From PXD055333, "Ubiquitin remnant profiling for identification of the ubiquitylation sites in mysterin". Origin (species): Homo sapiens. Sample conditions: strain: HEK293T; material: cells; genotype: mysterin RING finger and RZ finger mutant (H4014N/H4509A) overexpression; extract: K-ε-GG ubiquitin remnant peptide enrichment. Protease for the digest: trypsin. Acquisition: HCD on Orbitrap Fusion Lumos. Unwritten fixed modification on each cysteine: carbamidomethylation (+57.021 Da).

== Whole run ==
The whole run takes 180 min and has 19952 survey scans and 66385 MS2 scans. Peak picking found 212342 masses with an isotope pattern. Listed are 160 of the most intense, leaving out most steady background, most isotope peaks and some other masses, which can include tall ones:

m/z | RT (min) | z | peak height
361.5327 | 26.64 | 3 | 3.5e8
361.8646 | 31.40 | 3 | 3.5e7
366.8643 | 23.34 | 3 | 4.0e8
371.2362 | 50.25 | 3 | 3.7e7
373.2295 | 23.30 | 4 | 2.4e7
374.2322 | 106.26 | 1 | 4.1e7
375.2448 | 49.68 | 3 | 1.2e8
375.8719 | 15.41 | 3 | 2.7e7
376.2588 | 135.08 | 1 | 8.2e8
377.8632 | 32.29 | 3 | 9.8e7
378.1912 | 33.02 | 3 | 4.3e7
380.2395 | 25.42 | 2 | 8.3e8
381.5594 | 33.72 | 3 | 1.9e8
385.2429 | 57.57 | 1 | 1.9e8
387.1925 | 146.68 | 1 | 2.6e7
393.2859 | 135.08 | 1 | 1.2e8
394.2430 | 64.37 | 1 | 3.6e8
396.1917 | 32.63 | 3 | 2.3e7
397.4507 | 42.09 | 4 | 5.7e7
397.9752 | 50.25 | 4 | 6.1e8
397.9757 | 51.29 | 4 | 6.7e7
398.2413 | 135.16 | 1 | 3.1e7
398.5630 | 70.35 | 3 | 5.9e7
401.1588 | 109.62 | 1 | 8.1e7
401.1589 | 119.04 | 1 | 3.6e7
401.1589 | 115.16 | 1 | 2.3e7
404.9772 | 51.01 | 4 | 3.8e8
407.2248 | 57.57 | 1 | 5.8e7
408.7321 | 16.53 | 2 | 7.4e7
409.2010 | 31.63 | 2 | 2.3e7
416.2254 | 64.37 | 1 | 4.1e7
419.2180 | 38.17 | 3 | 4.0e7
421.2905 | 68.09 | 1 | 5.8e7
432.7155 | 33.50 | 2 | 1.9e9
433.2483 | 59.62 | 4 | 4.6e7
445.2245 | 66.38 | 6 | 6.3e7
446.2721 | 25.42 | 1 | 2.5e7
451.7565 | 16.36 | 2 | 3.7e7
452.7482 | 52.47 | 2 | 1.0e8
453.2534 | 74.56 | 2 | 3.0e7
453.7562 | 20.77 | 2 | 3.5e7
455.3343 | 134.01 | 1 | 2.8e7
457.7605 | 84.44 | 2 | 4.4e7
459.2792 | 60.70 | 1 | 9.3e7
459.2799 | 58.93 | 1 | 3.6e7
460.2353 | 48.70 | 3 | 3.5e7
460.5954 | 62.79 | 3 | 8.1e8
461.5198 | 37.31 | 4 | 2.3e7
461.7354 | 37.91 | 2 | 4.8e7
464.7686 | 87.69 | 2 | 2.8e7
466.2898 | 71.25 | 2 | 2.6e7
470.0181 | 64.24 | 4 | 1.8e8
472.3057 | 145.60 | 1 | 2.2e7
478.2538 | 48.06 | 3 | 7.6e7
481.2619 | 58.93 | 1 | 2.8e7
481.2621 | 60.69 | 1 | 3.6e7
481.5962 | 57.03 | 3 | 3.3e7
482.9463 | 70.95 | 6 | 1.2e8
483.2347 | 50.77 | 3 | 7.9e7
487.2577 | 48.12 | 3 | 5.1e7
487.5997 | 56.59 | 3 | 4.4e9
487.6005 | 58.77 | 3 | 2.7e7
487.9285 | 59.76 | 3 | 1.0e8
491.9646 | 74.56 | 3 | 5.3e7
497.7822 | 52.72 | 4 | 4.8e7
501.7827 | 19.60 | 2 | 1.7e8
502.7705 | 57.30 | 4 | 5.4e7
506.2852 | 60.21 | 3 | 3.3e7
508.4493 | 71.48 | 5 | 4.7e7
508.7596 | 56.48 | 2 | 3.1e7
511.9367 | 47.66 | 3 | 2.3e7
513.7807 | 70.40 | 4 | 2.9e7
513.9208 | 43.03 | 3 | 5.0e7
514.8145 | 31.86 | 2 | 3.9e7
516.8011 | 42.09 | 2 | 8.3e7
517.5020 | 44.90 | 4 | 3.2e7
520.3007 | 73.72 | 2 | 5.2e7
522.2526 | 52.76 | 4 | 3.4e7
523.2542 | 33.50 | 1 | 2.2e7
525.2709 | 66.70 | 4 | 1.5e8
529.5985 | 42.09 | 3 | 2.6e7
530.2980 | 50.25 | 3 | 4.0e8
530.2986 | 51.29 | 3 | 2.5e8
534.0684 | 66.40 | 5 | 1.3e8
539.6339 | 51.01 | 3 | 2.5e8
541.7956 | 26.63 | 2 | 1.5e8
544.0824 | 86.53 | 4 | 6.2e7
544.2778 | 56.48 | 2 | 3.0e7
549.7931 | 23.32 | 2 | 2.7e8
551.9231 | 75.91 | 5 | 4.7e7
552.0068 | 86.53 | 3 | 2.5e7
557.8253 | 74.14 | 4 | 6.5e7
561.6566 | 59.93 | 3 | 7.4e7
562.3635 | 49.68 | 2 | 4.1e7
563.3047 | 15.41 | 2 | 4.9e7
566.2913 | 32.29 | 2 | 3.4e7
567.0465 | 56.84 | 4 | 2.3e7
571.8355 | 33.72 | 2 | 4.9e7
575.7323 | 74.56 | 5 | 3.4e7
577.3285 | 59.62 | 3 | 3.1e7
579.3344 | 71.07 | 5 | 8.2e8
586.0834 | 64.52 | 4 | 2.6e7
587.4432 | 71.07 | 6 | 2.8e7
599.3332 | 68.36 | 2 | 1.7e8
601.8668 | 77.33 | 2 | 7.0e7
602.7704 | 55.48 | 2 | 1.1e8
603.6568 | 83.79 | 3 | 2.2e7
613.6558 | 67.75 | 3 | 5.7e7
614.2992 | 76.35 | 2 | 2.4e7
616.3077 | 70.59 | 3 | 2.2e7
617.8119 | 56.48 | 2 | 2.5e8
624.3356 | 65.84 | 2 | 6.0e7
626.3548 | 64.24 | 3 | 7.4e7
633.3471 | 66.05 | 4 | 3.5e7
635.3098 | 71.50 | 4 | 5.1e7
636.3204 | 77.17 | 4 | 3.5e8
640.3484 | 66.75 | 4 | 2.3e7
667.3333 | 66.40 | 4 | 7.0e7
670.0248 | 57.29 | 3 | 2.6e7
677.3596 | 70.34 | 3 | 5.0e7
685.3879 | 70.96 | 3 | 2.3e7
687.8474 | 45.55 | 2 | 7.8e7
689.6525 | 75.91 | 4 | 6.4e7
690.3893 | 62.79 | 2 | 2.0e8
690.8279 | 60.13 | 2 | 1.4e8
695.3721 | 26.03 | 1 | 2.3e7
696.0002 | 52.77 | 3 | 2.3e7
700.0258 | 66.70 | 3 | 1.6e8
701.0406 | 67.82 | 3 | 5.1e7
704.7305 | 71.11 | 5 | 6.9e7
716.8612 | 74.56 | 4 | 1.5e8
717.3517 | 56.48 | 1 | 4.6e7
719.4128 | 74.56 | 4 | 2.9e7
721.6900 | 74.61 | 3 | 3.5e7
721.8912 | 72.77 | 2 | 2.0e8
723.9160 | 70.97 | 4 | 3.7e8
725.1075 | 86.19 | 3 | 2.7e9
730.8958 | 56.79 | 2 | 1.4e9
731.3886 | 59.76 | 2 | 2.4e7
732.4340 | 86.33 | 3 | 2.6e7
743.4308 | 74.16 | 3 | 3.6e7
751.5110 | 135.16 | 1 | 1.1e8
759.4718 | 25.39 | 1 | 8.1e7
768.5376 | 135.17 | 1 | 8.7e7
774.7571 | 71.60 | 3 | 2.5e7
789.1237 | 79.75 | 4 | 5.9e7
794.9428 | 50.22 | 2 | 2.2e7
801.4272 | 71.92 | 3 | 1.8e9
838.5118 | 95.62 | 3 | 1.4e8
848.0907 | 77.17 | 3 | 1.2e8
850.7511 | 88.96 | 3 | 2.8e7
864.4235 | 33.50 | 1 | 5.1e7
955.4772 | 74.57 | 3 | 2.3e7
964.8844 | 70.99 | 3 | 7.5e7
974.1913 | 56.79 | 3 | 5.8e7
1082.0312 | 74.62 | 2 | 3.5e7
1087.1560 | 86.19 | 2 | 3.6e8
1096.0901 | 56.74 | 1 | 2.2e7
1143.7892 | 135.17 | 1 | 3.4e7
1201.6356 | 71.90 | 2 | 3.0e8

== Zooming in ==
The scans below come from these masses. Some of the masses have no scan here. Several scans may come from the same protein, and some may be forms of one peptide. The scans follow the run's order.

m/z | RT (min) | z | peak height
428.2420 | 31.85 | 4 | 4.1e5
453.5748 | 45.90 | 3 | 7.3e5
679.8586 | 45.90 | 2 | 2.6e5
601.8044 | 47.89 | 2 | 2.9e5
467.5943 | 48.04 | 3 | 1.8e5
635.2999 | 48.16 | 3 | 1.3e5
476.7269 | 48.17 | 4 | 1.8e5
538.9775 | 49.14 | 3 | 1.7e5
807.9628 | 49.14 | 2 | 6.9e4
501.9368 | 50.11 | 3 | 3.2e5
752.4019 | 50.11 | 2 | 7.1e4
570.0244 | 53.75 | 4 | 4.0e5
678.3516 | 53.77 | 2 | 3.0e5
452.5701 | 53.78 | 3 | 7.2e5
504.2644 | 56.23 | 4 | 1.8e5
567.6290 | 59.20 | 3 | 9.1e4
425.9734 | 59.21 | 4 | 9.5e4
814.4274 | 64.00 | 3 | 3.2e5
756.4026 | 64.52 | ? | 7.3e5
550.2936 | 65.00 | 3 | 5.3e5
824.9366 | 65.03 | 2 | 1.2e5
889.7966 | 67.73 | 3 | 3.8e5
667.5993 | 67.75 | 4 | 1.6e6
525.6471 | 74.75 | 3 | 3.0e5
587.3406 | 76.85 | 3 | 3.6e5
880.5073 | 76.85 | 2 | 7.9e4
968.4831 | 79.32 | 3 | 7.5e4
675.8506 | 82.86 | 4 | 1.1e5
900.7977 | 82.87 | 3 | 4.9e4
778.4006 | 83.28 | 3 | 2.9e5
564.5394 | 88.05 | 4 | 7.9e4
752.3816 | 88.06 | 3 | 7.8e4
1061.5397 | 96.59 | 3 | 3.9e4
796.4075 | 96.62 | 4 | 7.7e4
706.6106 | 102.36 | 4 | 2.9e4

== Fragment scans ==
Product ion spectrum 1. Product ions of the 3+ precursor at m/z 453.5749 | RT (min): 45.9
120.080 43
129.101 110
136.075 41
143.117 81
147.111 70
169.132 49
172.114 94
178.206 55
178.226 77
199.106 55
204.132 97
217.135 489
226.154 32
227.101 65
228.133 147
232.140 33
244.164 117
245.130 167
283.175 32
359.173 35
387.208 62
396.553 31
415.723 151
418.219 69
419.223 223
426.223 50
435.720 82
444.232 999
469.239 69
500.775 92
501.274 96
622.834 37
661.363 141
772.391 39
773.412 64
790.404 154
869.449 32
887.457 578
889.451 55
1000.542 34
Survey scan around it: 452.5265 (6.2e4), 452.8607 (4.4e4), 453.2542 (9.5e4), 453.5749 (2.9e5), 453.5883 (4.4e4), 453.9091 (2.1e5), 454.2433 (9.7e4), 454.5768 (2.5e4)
ID: GGIMLPEK[GG]SQGK
P(correct): 99%
Protein: 10 kDa heat shock protein, mitochondrial (HSPE1, P61604)
Marked peaks:
mz,ion
147.111,y1
204.132,y2
419.223,y4
661.363,y5
790.404,y6
887.457,y7
444.232,y7^2+
1000.542,y8
500.775,y8^2+
622.834,y10^2+
228.133,b3
359.173,b4
129.101,y1-H2O
772.391,y6-H2O
869.449,y7-H2O
435.720,y7-NH3^2+
199.106,internal PE-CO
217.135,internal IM-CO
227.101,internal PE
245.130,internal IM
469.239,internal PEK[GG]
501.274,y8^2+ iso1

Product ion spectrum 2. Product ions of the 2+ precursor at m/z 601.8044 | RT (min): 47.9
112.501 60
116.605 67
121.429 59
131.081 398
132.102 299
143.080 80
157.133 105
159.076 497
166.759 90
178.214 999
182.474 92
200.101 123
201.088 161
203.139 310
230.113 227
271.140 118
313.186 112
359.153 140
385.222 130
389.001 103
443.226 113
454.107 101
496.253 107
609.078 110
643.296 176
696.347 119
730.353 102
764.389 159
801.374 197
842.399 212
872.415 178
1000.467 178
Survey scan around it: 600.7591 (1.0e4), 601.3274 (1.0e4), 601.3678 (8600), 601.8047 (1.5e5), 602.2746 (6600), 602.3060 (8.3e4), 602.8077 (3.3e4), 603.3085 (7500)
ID: SAAEEK[GG]AAQAL
P(correct): 99%
Protein: Reduced folate transporter (SLC19A1, P41440)
Marked peaks:
mz,ion
132.102,y1
203.139,y2
159.076,b2
230.113,b3
359.153,b4
801.374,b7
872.415,b8
1000.467,b9
313.186,y3-H2O
131.081,a2
143.080,internal AA
200.101,internal AQ
201.088,internal AE
271.140,internal AAQ
385.222,internal K[GG]AA
443.226,internal EK[GG]A

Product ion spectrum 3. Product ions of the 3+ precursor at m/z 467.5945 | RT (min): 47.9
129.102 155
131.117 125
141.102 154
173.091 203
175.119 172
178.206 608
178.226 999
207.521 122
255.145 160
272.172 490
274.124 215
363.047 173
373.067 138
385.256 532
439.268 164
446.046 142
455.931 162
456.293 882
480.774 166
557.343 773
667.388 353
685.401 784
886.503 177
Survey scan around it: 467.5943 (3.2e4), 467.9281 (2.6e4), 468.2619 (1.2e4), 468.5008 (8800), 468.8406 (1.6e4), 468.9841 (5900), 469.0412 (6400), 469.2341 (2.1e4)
ID: LCK[GG]TVGATALPR
P(correct): 99%
Protein: T-complex protein 1 subunit theta (CCT8, P50990)
Marked peaks:
mz,ion
175.119,y1
272.172,y2
385.256,y3
456.293,y4
557.343,y5
685.401,y7
274.124,b2
255.145,y2-NH3
439.268,y4-NH3
667.388,y7-H2O
173.091,internal AT

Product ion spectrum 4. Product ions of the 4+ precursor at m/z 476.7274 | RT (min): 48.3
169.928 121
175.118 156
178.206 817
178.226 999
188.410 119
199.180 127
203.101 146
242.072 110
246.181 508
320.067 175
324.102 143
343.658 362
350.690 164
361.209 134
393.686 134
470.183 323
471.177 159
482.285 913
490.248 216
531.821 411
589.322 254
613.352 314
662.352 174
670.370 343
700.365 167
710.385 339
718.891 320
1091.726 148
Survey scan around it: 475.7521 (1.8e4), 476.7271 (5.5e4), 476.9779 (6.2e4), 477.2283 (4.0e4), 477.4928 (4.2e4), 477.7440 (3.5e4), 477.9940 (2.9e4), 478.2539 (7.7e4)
ID: MSHGGPFTEEK[GG]VEDVK
P(correct): 90%
Protein: Solute carrier family 15 member 4 (SLC15A4, Q8N697)
Marked peaks:
mz,ion
246.181,y2
361.209,y3
490.248,y4
589.322,y5
470.183,b5

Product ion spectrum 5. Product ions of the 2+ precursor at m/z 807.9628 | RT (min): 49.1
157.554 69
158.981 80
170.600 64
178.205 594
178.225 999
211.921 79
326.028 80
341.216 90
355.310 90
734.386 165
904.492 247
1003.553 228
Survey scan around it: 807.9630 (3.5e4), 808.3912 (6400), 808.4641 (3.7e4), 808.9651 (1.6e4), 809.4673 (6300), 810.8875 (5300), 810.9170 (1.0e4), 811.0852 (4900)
ID: VLQATVVAVGSGSK[GG]GK
P(correct): 85%
Close rivals: other, 15%
Protein: 10 kDa heat shock protein, mitochondrial (HSPE1, P61604)
Marked peaks:
mz,ion
734.386,y7
904.492,y9
1003.553,y10
341.216,b3

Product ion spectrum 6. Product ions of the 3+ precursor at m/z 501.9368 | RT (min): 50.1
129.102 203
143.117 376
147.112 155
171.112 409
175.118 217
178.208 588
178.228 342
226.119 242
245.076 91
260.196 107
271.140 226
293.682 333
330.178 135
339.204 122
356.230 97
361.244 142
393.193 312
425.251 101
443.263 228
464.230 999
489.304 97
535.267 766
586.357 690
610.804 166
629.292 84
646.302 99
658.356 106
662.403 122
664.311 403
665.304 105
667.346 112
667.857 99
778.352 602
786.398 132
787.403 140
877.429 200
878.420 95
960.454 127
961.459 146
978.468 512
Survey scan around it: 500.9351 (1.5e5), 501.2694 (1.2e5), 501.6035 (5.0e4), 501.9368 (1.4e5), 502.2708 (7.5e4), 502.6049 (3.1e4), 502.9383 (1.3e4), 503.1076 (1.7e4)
ID: VAIK[GG]TVNEAASMR
P(correct): 99%
Protein: Insulin-like growth factor 1 receptor (IGF1R, P08069)
Marked peaks:
mz,ion
175.118,y1
393.193,y3
464.230,y4
535.267,y5
664.311,y6
778.352,y7
877.429,y8
978.468,y9
610.804,y10^2+
667.346,y11^2+
171.112,b2
646.302,y6-H2O
960.454,y9-H2O
143.117,a2
356.230,internal IK[GG]
425.251,internal K[GG]TV-H2O
443.263,internal K[GG]TV
961.459,y9-H2O iso1

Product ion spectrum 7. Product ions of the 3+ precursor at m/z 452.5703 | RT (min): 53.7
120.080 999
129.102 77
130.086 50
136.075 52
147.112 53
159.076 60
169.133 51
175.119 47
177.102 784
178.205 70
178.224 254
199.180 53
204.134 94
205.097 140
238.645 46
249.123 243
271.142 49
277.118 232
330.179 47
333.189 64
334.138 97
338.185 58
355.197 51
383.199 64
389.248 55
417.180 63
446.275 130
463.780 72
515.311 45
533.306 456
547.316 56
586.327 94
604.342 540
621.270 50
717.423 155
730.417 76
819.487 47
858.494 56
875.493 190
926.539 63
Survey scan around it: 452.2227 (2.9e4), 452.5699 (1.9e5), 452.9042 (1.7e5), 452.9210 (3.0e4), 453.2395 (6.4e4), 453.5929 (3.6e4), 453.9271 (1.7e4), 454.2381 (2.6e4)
ID: GFFEGTIASK[GG]GK
P(correct): 99%
Protein: Coatomer subunit alpha (COPA, P53621)
Marked peaks:
mz,ion
147.112,y1
204.134,y2
446.275,y3
533.306,y4
604.342,y5
717.423,y6
875.493,y8
205.097,b2
129.102,y1-H2O
130.086,y1-NH3
586.327,y5-H2O
621.270,b6-H2O
177.102,a2
159.076,internal GT
249.123,internal FE-CO
277.118,internal FE
330.179,internal SK[GG]
334.138,internal FEG
120.080,imm F

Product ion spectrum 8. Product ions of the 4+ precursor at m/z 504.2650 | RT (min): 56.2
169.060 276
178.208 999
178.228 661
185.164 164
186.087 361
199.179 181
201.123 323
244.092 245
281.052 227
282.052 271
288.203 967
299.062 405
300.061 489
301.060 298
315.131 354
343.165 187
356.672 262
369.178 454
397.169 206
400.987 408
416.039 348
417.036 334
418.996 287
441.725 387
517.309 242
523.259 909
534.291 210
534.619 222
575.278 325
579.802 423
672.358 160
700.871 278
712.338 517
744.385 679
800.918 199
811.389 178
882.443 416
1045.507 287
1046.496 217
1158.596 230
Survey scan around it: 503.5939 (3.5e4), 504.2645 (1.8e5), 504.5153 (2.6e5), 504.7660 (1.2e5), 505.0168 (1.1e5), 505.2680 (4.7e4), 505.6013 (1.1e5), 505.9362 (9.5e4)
ID: ANEVISK[GG]LYAVHQEGNK
P(correct): 99%
Protein: T-complex protein 1 subunit theta (CCT8, P50990)
Marked peaks:
mz,ion
575.278,y5
712.338,y6
356.672,y6^2+
882.443,y8
441.725,y8^2+
1045.507,y9
523.259,y9^2+
1158.596,y10
579.802,y10^2+
700.871,y11^2+
744.385,y12^2+
800.918,y13^2+
534.291,y13^3+
186.087,b2
315.131,b3
169.060,b2-NH3
397.169,b4-NH3
201.123,internal IS
244.092,internal NE

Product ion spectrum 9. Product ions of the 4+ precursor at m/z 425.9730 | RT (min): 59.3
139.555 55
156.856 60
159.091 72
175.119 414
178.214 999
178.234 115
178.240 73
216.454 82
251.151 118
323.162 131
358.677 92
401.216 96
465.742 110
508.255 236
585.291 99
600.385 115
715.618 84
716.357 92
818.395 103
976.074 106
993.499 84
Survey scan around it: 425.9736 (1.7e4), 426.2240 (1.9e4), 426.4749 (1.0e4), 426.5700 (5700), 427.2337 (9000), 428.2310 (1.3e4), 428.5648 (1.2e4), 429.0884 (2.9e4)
ID: GK[GG]TLEQITAHFEGR
P(correct): 90%
Protein: Solute carrier family 2, facilitated glucose transporter member 8 (SLC2A8, Q9NY64)
Marked peaks:
mz,ion
175.119,y1
508.255,y4
323.162,y5^2+
716.357,y6
358.677,y6^2+
465.742,y8^2+
401.216,b3
585.291,y10-H2O^2+

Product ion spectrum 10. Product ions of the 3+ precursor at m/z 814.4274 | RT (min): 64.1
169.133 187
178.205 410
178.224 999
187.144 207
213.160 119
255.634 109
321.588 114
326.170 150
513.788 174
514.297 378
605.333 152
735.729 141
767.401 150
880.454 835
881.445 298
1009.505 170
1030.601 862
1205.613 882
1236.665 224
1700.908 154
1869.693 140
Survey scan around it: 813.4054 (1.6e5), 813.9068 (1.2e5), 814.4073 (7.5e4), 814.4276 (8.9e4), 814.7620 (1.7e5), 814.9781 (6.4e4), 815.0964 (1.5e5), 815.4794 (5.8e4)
ID: VPSSPAVEK[GG]QVPVEPGPDPELR
P(correct): 60%
Close rivals: other, 40%
Protein: Reduced folate transporter (SLC19A1, P41440), if the peptide is right
Marked peaks:
mz,ion
514.297,y4
880.454,y8
1009.505,y9
1205.613,y11
767.401,b8
1236.665,b11
169.133,a2
326.170,internal PVE

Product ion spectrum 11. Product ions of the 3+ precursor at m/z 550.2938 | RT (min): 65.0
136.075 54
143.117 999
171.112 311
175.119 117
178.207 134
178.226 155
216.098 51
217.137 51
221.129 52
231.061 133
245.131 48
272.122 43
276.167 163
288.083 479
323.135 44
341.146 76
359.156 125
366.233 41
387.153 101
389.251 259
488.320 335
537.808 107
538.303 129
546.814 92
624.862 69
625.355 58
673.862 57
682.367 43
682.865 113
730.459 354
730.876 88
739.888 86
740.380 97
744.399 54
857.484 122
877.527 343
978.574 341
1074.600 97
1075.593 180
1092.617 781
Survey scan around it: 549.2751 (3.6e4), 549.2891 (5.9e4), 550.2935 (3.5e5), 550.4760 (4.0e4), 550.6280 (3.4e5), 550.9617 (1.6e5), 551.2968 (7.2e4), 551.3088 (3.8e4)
ID: AVDDGVNTFK[GG]VLTR
P(correct): 99%
Protein: T-complex protein 1 subunit theta (CCT8, P50990)
Marked peaks:
mz,ion
175.119,y1
276.167,y2
389.251,y3
488.320,y4
730.459,y5
877.527,y6
978.574,y7
1092.617,y8
546.814,y8^2+
624.862,y10^2+
682.367,y11^2+
739.888,y12^2+
171.112,b2
1074.600,y8-H2O
1075.593,y8-NH3
537.808,y8-H2O^2+
538.303,y8-NH3^2+
673.862,y11-NH3^2+
730.876,y12-H2O^2+
143.117,a2
216.098,internal NT
231.061,internal DD
272.122,internal DGV
288.083,internal DDG
387.153,internal VDDG

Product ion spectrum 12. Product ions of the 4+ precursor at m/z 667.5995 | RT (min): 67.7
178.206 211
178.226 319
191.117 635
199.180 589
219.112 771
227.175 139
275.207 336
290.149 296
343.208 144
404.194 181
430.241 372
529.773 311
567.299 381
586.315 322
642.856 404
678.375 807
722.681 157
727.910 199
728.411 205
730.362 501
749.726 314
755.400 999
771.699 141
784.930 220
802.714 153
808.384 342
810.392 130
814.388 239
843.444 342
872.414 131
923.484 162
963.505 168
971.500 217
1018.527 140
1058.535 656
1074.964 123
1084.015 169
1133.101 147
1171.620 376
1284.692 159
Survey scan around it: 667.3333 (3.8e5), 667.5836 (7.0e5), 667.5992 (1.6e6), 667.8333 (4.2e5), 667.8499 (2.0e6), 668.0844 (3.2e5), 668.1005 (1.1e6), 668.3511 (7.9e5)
ID: FAANPNQNK[GG]NVALLSQLYHSPAR
P(correct): 99%
Protein: ELAV-like protein 1 (ELAVL1, Q15717)
Marked peaks:
mz,ion
343.208,y3
430.241,y4
567.299,y5
730.362,y6
843.444,y7
971.500,y8
1058.535,y9
529.773,y9^2+
1171.620,y10
586.315,y10^2+
642.856,y11^2+
678.375,y12^2+
727.910,y13^2+
784.930,y14^2+
755.400,y19^3+
219.112,b2
290.149,b3
404.194,b4
1018.527,y17-NH3^2+
191.117,a2
199.180,internal LL-CO
227.175,internal LL
728.411,y13^2+ iso1

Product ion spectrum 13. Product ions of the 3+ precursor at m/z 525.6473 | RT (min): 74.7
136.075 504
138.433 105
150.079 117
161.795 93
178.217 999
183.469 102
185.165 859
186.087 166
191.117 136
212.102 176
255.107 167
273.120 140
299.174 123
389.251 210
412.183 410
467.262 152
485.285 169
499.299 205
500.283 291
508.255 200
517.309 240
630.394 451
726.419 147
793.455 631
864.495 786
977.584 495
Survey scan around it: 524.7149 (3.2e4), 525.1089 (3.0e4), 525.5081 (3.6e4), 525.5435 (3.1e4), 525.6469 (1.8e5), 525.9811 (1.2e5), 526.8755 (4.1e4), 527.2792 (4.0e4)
ID: LVGQSIIAYLQK[GG]K
P(correct): 85%
Close rivals: LVGQSIIAYLQKK[GG], 15%
These differ only in where the modification sits.
Protein: Coatomer subunit alpha (COPA, P53621)
Marked peaks (best match):
mz,ion
389.251,y2
517.309,y3
630.394,y4
793.455,y5
864.495,y6
977.584,y7
499.299,y3-H2O
500.283,y3-NH3
467.262,b5-H2O
185.165,a2
186.087,internal GQ
255.107,internal GQS-H2O
273.120,internal GQS
136.075,imm Y

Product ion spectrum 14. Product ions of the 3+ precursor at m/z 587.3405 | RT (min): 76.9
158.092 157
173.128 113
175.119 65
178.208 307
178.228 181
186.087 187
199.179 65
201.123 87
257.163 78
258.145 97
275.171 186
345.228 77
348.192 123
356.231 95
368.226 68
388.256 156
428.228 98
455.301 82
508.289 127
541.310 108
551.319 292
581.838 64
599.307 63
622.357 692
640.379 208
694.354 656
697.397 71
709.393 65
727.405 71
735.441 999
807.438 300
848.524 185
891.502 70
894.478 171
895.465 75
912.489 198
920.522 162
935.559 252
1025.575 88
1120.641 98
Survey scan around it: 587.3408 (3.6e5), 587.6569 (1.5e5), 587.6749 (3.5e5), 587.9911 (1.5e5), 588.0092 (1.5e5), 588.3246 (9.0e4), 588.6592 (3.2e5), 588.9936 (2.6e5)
ID: NAK[GG]LVGQSIIAYLQK
P(correct): 99%
Protein: Coatomer subunit alpha (COPA, P53621)
Marked peaks:
mz,ion
275.171,y2
388.256,y3
551.319,y4
622.357,y5
735.441,y6
368.226,y6^2+
848.524,y7
935.559,y8
1120.641,y10
186.087,b2
428.228,b3
541.310,b4
640.379,b5
697.397,b6
912.489,b8
1025.575,b9
257.163,y2-H2O
258.145,y2-NH3
894.478,b8-H2O
895.465,b8-NH3
158.092,a2
173.128,internal SI-CO
201.123,internal SI
348.192,internal IAY
356.231,internal K[GG]L
455.301,internal K[GG]LV

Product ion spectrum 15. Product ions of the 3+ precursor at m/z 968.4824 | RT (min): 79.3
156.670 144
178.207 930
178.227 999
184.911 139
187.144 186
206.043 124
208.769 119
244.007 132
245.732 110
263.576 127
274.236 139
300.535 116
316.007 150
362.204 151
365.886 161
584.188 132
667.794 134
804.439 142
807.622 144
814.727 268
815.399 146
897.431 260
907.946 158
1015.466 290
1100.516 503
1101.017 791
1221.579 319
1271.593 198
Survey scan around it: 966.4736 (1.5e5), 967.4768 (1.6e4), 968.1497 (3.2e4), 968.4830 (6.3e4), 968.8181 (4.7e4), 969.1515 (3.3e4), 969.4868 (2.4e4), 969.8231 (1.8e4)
ID: unknown

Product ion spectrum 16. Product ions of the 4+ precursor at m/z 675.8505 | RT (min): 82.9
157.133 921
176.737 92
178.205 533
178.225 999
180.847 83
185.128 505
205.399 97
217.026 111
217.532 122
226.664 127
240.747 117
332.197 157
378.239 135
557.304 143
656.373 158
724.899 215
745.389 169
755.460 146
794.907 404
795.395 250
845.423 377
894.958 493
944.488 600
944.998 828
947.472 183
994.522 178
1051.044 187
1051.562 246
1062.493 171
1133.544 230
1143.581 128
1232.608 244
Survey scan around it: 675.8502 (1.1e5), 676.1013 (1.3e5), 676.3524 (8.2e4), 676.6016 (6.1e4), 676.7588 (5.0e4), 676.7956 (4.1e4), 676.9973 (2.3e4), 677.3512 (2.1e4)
ID: AIADTGANVVVTGGK[GG]VADMALHYANK
P(correct): 90%
Protein: T-complex protein 1 subunit theta (CCT8, P50990)
Marked peaks:
mz,ion
332.197,y3
745.389,y6
947.472,y8
1062.493,y9
1133.544,y10
1232.608,y11
794.907,y14^2+
845.423,y15^2+
894.958,y16^2+
944.488,y17^2+
1051.044,y19^2+
185.128,b2
795.395,b9-H2O
994.522,b11-NH3
157.133,a2

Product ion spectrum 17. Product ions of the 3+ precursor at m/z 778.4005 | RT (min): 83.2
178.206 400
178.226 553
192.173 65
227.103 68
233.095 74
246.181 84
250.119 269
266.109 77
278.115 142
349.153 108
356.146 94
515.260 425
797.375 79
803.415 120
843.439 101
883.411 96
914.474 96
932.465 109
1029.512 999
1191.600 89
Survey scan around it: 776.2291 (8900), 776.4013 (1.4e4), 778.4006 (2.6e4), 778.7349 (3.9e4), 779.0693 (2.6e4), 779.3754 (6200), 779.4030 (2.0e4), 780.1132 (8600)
ID: NYASAK[GG]LSELLPEEVEAEVK
P(correct): 90%
Protein: Nucleolar protein 58 (NOP58, Q9Y2X3)
Marked peaks:
mz,ion
246.181,y2
803.415,y7
932.465,y8
1029.512,y9
515.260,y9^2+
278.115,b2
349.153,b3
1191.600,b10
250.119,a2
227.103,internal PE
356.146,internal PEE

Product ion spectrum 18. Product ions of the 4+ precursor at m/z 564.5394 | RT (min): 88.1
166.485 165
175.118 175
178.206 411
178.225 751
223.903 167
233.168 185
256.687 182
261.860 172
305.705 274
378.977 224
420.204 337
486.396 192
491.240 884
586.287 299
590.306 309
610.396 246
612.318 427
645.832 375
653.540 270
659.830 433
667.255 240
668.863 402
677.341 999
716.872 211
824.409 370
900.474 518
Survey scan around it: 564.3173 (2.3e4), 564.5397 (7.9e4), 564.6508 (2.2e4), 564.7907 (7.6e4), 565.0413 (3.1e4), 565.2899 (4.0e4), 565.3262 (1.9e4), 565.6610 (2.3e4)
ID: KCVDTYKYLFIFSVANMR
P(correct): 90%
Protein: mRNA turnover protein 4 homolog (MRTO4, Q9UKD2)
Marked peaks:
mz,ion
175.118,y1
420.204,y3
491.240,y4
590.306,y5
677.341,y6
824.409,y7
586.287,b9^2+
659.830,b10^2+

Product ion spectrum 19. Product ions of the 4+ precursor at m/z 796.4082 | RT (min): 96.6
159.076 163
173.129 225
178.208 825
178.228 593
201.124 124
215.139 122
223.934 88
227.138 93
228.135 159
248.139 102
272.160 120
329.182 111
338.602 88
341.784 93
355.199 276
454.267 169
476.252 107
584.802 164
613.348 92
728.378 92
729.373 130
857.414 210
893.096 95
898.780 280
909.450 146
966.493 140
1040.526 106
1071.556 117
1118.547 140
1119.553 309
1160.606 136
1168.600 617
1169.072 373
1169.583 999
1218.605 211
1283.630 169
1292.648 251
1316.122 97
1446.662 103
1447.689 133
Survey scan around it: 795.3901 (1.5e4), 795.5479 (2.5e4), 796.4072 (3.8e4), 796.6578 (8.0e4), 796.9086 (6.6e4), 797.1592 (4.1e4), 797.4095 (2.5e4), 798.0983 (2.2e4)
ID: SALTVQFVTGTFIEK[GG]YDPTIEDFYRK
P(correct): 99%
Protein: Ras-related protein Rap-2a (RAP2A, P10114) (or a close relative)
Marked peaks:
mz,ion
613.348,y4
728.378,y5
857.414,y6
1071.556,y8
1168.600,y9
584.802,y9^2+
1283.630,y10
1118.547,y17^2+
1169.072,y18^2+
1218.605,y19^2+
159.076,b2
272.160,b3
355.199,b4-H2O
454.267,b5-H2O
329.182,internal TVQ
476.252,internal TVQF
1169.583,y18^2+ iso1

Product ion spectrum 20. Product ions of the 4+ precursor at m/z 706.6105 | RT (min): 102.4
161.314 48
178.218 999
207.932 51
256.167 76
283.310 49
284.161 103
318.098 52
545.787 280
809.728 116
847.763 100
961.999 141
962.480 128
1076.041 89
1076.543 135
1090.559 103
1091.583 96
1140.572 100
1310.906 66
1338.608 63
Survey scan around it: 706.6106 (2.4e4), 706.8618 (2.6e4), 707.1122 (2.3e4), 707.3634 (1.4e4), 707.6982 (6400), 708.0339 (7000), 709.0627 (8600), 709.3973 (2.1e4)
ID: [Acetyl]-AGILFEDIFDVKDIDPEGKK[GG]FDR
P(correct): 45%
Close rivals: [Acetyl]-AGILFEDIFDVKDIDPEGK[GG]KFDR, 45%
These differ only in where the modification sits.
Protein: DNA-directed RNA polymerases I, II, and III subunit RPABC3 (POLR2H, P52434)
Marked peaks (best match):
mz,ion
1090.559,y8
545.787,y8^2+
961.999,y15^2+
1076.041,y17^2+
1140.572,y18^2+
809.728,y19^3+
284.161,b3
256.167,a3
1076.543,y17^2+ iso1

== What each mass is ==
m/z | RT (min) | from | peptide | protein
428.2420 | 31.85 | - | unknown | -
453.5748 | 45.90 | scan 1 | GGIMLPEK[GG]SQGK | HSPE1
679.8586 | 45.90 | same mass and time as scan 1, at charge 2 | GGIMLPEK[GG]SQGK | HSPE1
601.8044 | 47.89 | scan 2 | SAAEEK[GG]AAQAL | SLC19A1
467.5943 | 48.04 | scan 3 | LCK[GG]TVGATALPR | CCT8
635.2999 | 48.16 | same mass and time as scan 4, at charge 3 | MSHGGPFTEEK[GG]VEDVK | SLC15A4
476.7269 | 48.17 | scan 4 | MSHGGPFTEEK[GG]VEDVK | SLC15A4
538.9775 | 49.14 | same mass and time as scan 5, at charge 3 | VLQATVVAVGSGSK[GG]GK | HSPE1
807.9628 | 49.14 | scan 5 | VLQATVVAVGSGSK[GG]GK | HSPE1
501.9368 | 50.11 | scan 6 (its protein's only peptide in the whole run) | VAIK[GG]TVNEAASMR | IGF1R (rests on one peptide)
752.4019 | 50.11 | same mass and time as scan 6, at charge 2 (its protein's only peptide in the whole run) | VAIK[GG]TVNEAASMR | IGF1R (rests on one peptide)
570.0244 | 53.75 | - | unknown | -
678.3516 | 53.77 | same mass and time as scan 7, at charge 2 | GFFEGTIASK[GG]GK | COPA
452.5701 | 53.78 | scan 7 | GFFEGTIASK[GG]GK | COPA
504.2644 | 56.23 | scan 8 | ANEVISK[GG]LYAVHQEGNK | CCT8
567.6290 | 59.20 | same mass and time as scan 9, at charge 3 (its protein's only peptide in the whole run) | GK[GG]TLEQITAHFEGR | SLC2A8 (rests on one peptide)
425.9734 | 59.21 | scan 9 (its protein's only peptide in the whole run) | GK[GG]TLEQITAHFEGR | SLC2A8 (rests on one peptide)
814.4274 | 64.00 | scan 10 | VPSSPAVEK[GG]QVPVEPGPDPELR (uncertain) | SLC19A1, if the peptide is right
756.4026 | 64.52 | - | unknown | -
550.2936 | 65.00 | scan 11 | AVDDGVNTFK[GG]VLTR | CCT8
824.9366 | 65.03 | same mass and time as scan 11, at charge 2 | AVDDGVNTFK[GG]VLTR | CCT8
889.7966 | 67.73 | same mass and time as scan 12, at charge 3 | FAANPNQNK[GG]NVALLSQLYHSPAR | ELAVL1
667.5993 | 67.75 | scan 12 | FAANPNQNK[GG]NVALLSQLYHSPAR | ELAVL1
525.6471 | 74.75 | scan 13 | LVGQSIIAYLQK[GG]K (site uncertain) | COPA
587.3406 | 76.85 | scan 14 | NAK[GG]LVGQSIIAYLQK | COPA
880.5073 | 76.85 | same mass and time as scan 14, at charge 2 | NAK[GG]LVGQSIIAYLQK | COPA
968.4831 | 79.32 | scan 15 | unknown | -
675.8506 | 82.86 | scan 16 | AIADTGANVVVTGGK[GG]VADMALHYANK | CCT8
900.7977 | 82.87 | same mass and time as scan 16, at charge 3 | AIADTGANVVVTGGK[GG]VADMALHYANK | CCT8
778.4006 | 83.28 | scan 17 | NYASAK[GG]LSELLPEEVEAEVK | NOP58
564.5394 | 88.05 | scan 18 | KCVDTYKYLFIFSVANMR | MRTO4
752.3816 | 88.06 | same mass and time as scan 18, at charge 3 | KCVDTYKYLFIFSVANMR | MRTO4
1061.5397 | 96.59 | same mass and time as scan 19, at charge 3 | SALTVQFVTGTFIEK[GG]YDPTIEDFYRK | RAP2A (or a close relative)
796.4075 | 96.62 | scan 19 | SALTVQFVTGTFIEK[GG]YDPTIEDFYRK | RAP2A (or a close relative)
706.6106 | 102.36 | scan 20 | [Acetyl]-AGILFEDIFDVKDIDPEGKK[GG]FDR (site uncertain) | POLR2H

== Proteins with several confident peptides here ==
- Scans 1 and 5: 2 peptides of 10 kDa heat shock protein, mitochondrial (HSPE1, P61604). These scans cover residues 29-56 of its 102 residues.
- Scans 3, 8, 11 and 16: 4 peptides of T-complex protein 1 subunit theta (CCT8, P50990). These scans cover residues 282-307, 324-335, 391-404 and 460-476 of its 548 residues.
- Scans 7, 13 and 14: 3 peptides of Coatomer subunit alpha (COPA, P53621). These scans cover residues 617-632 and 816-827 of its 1224 residues.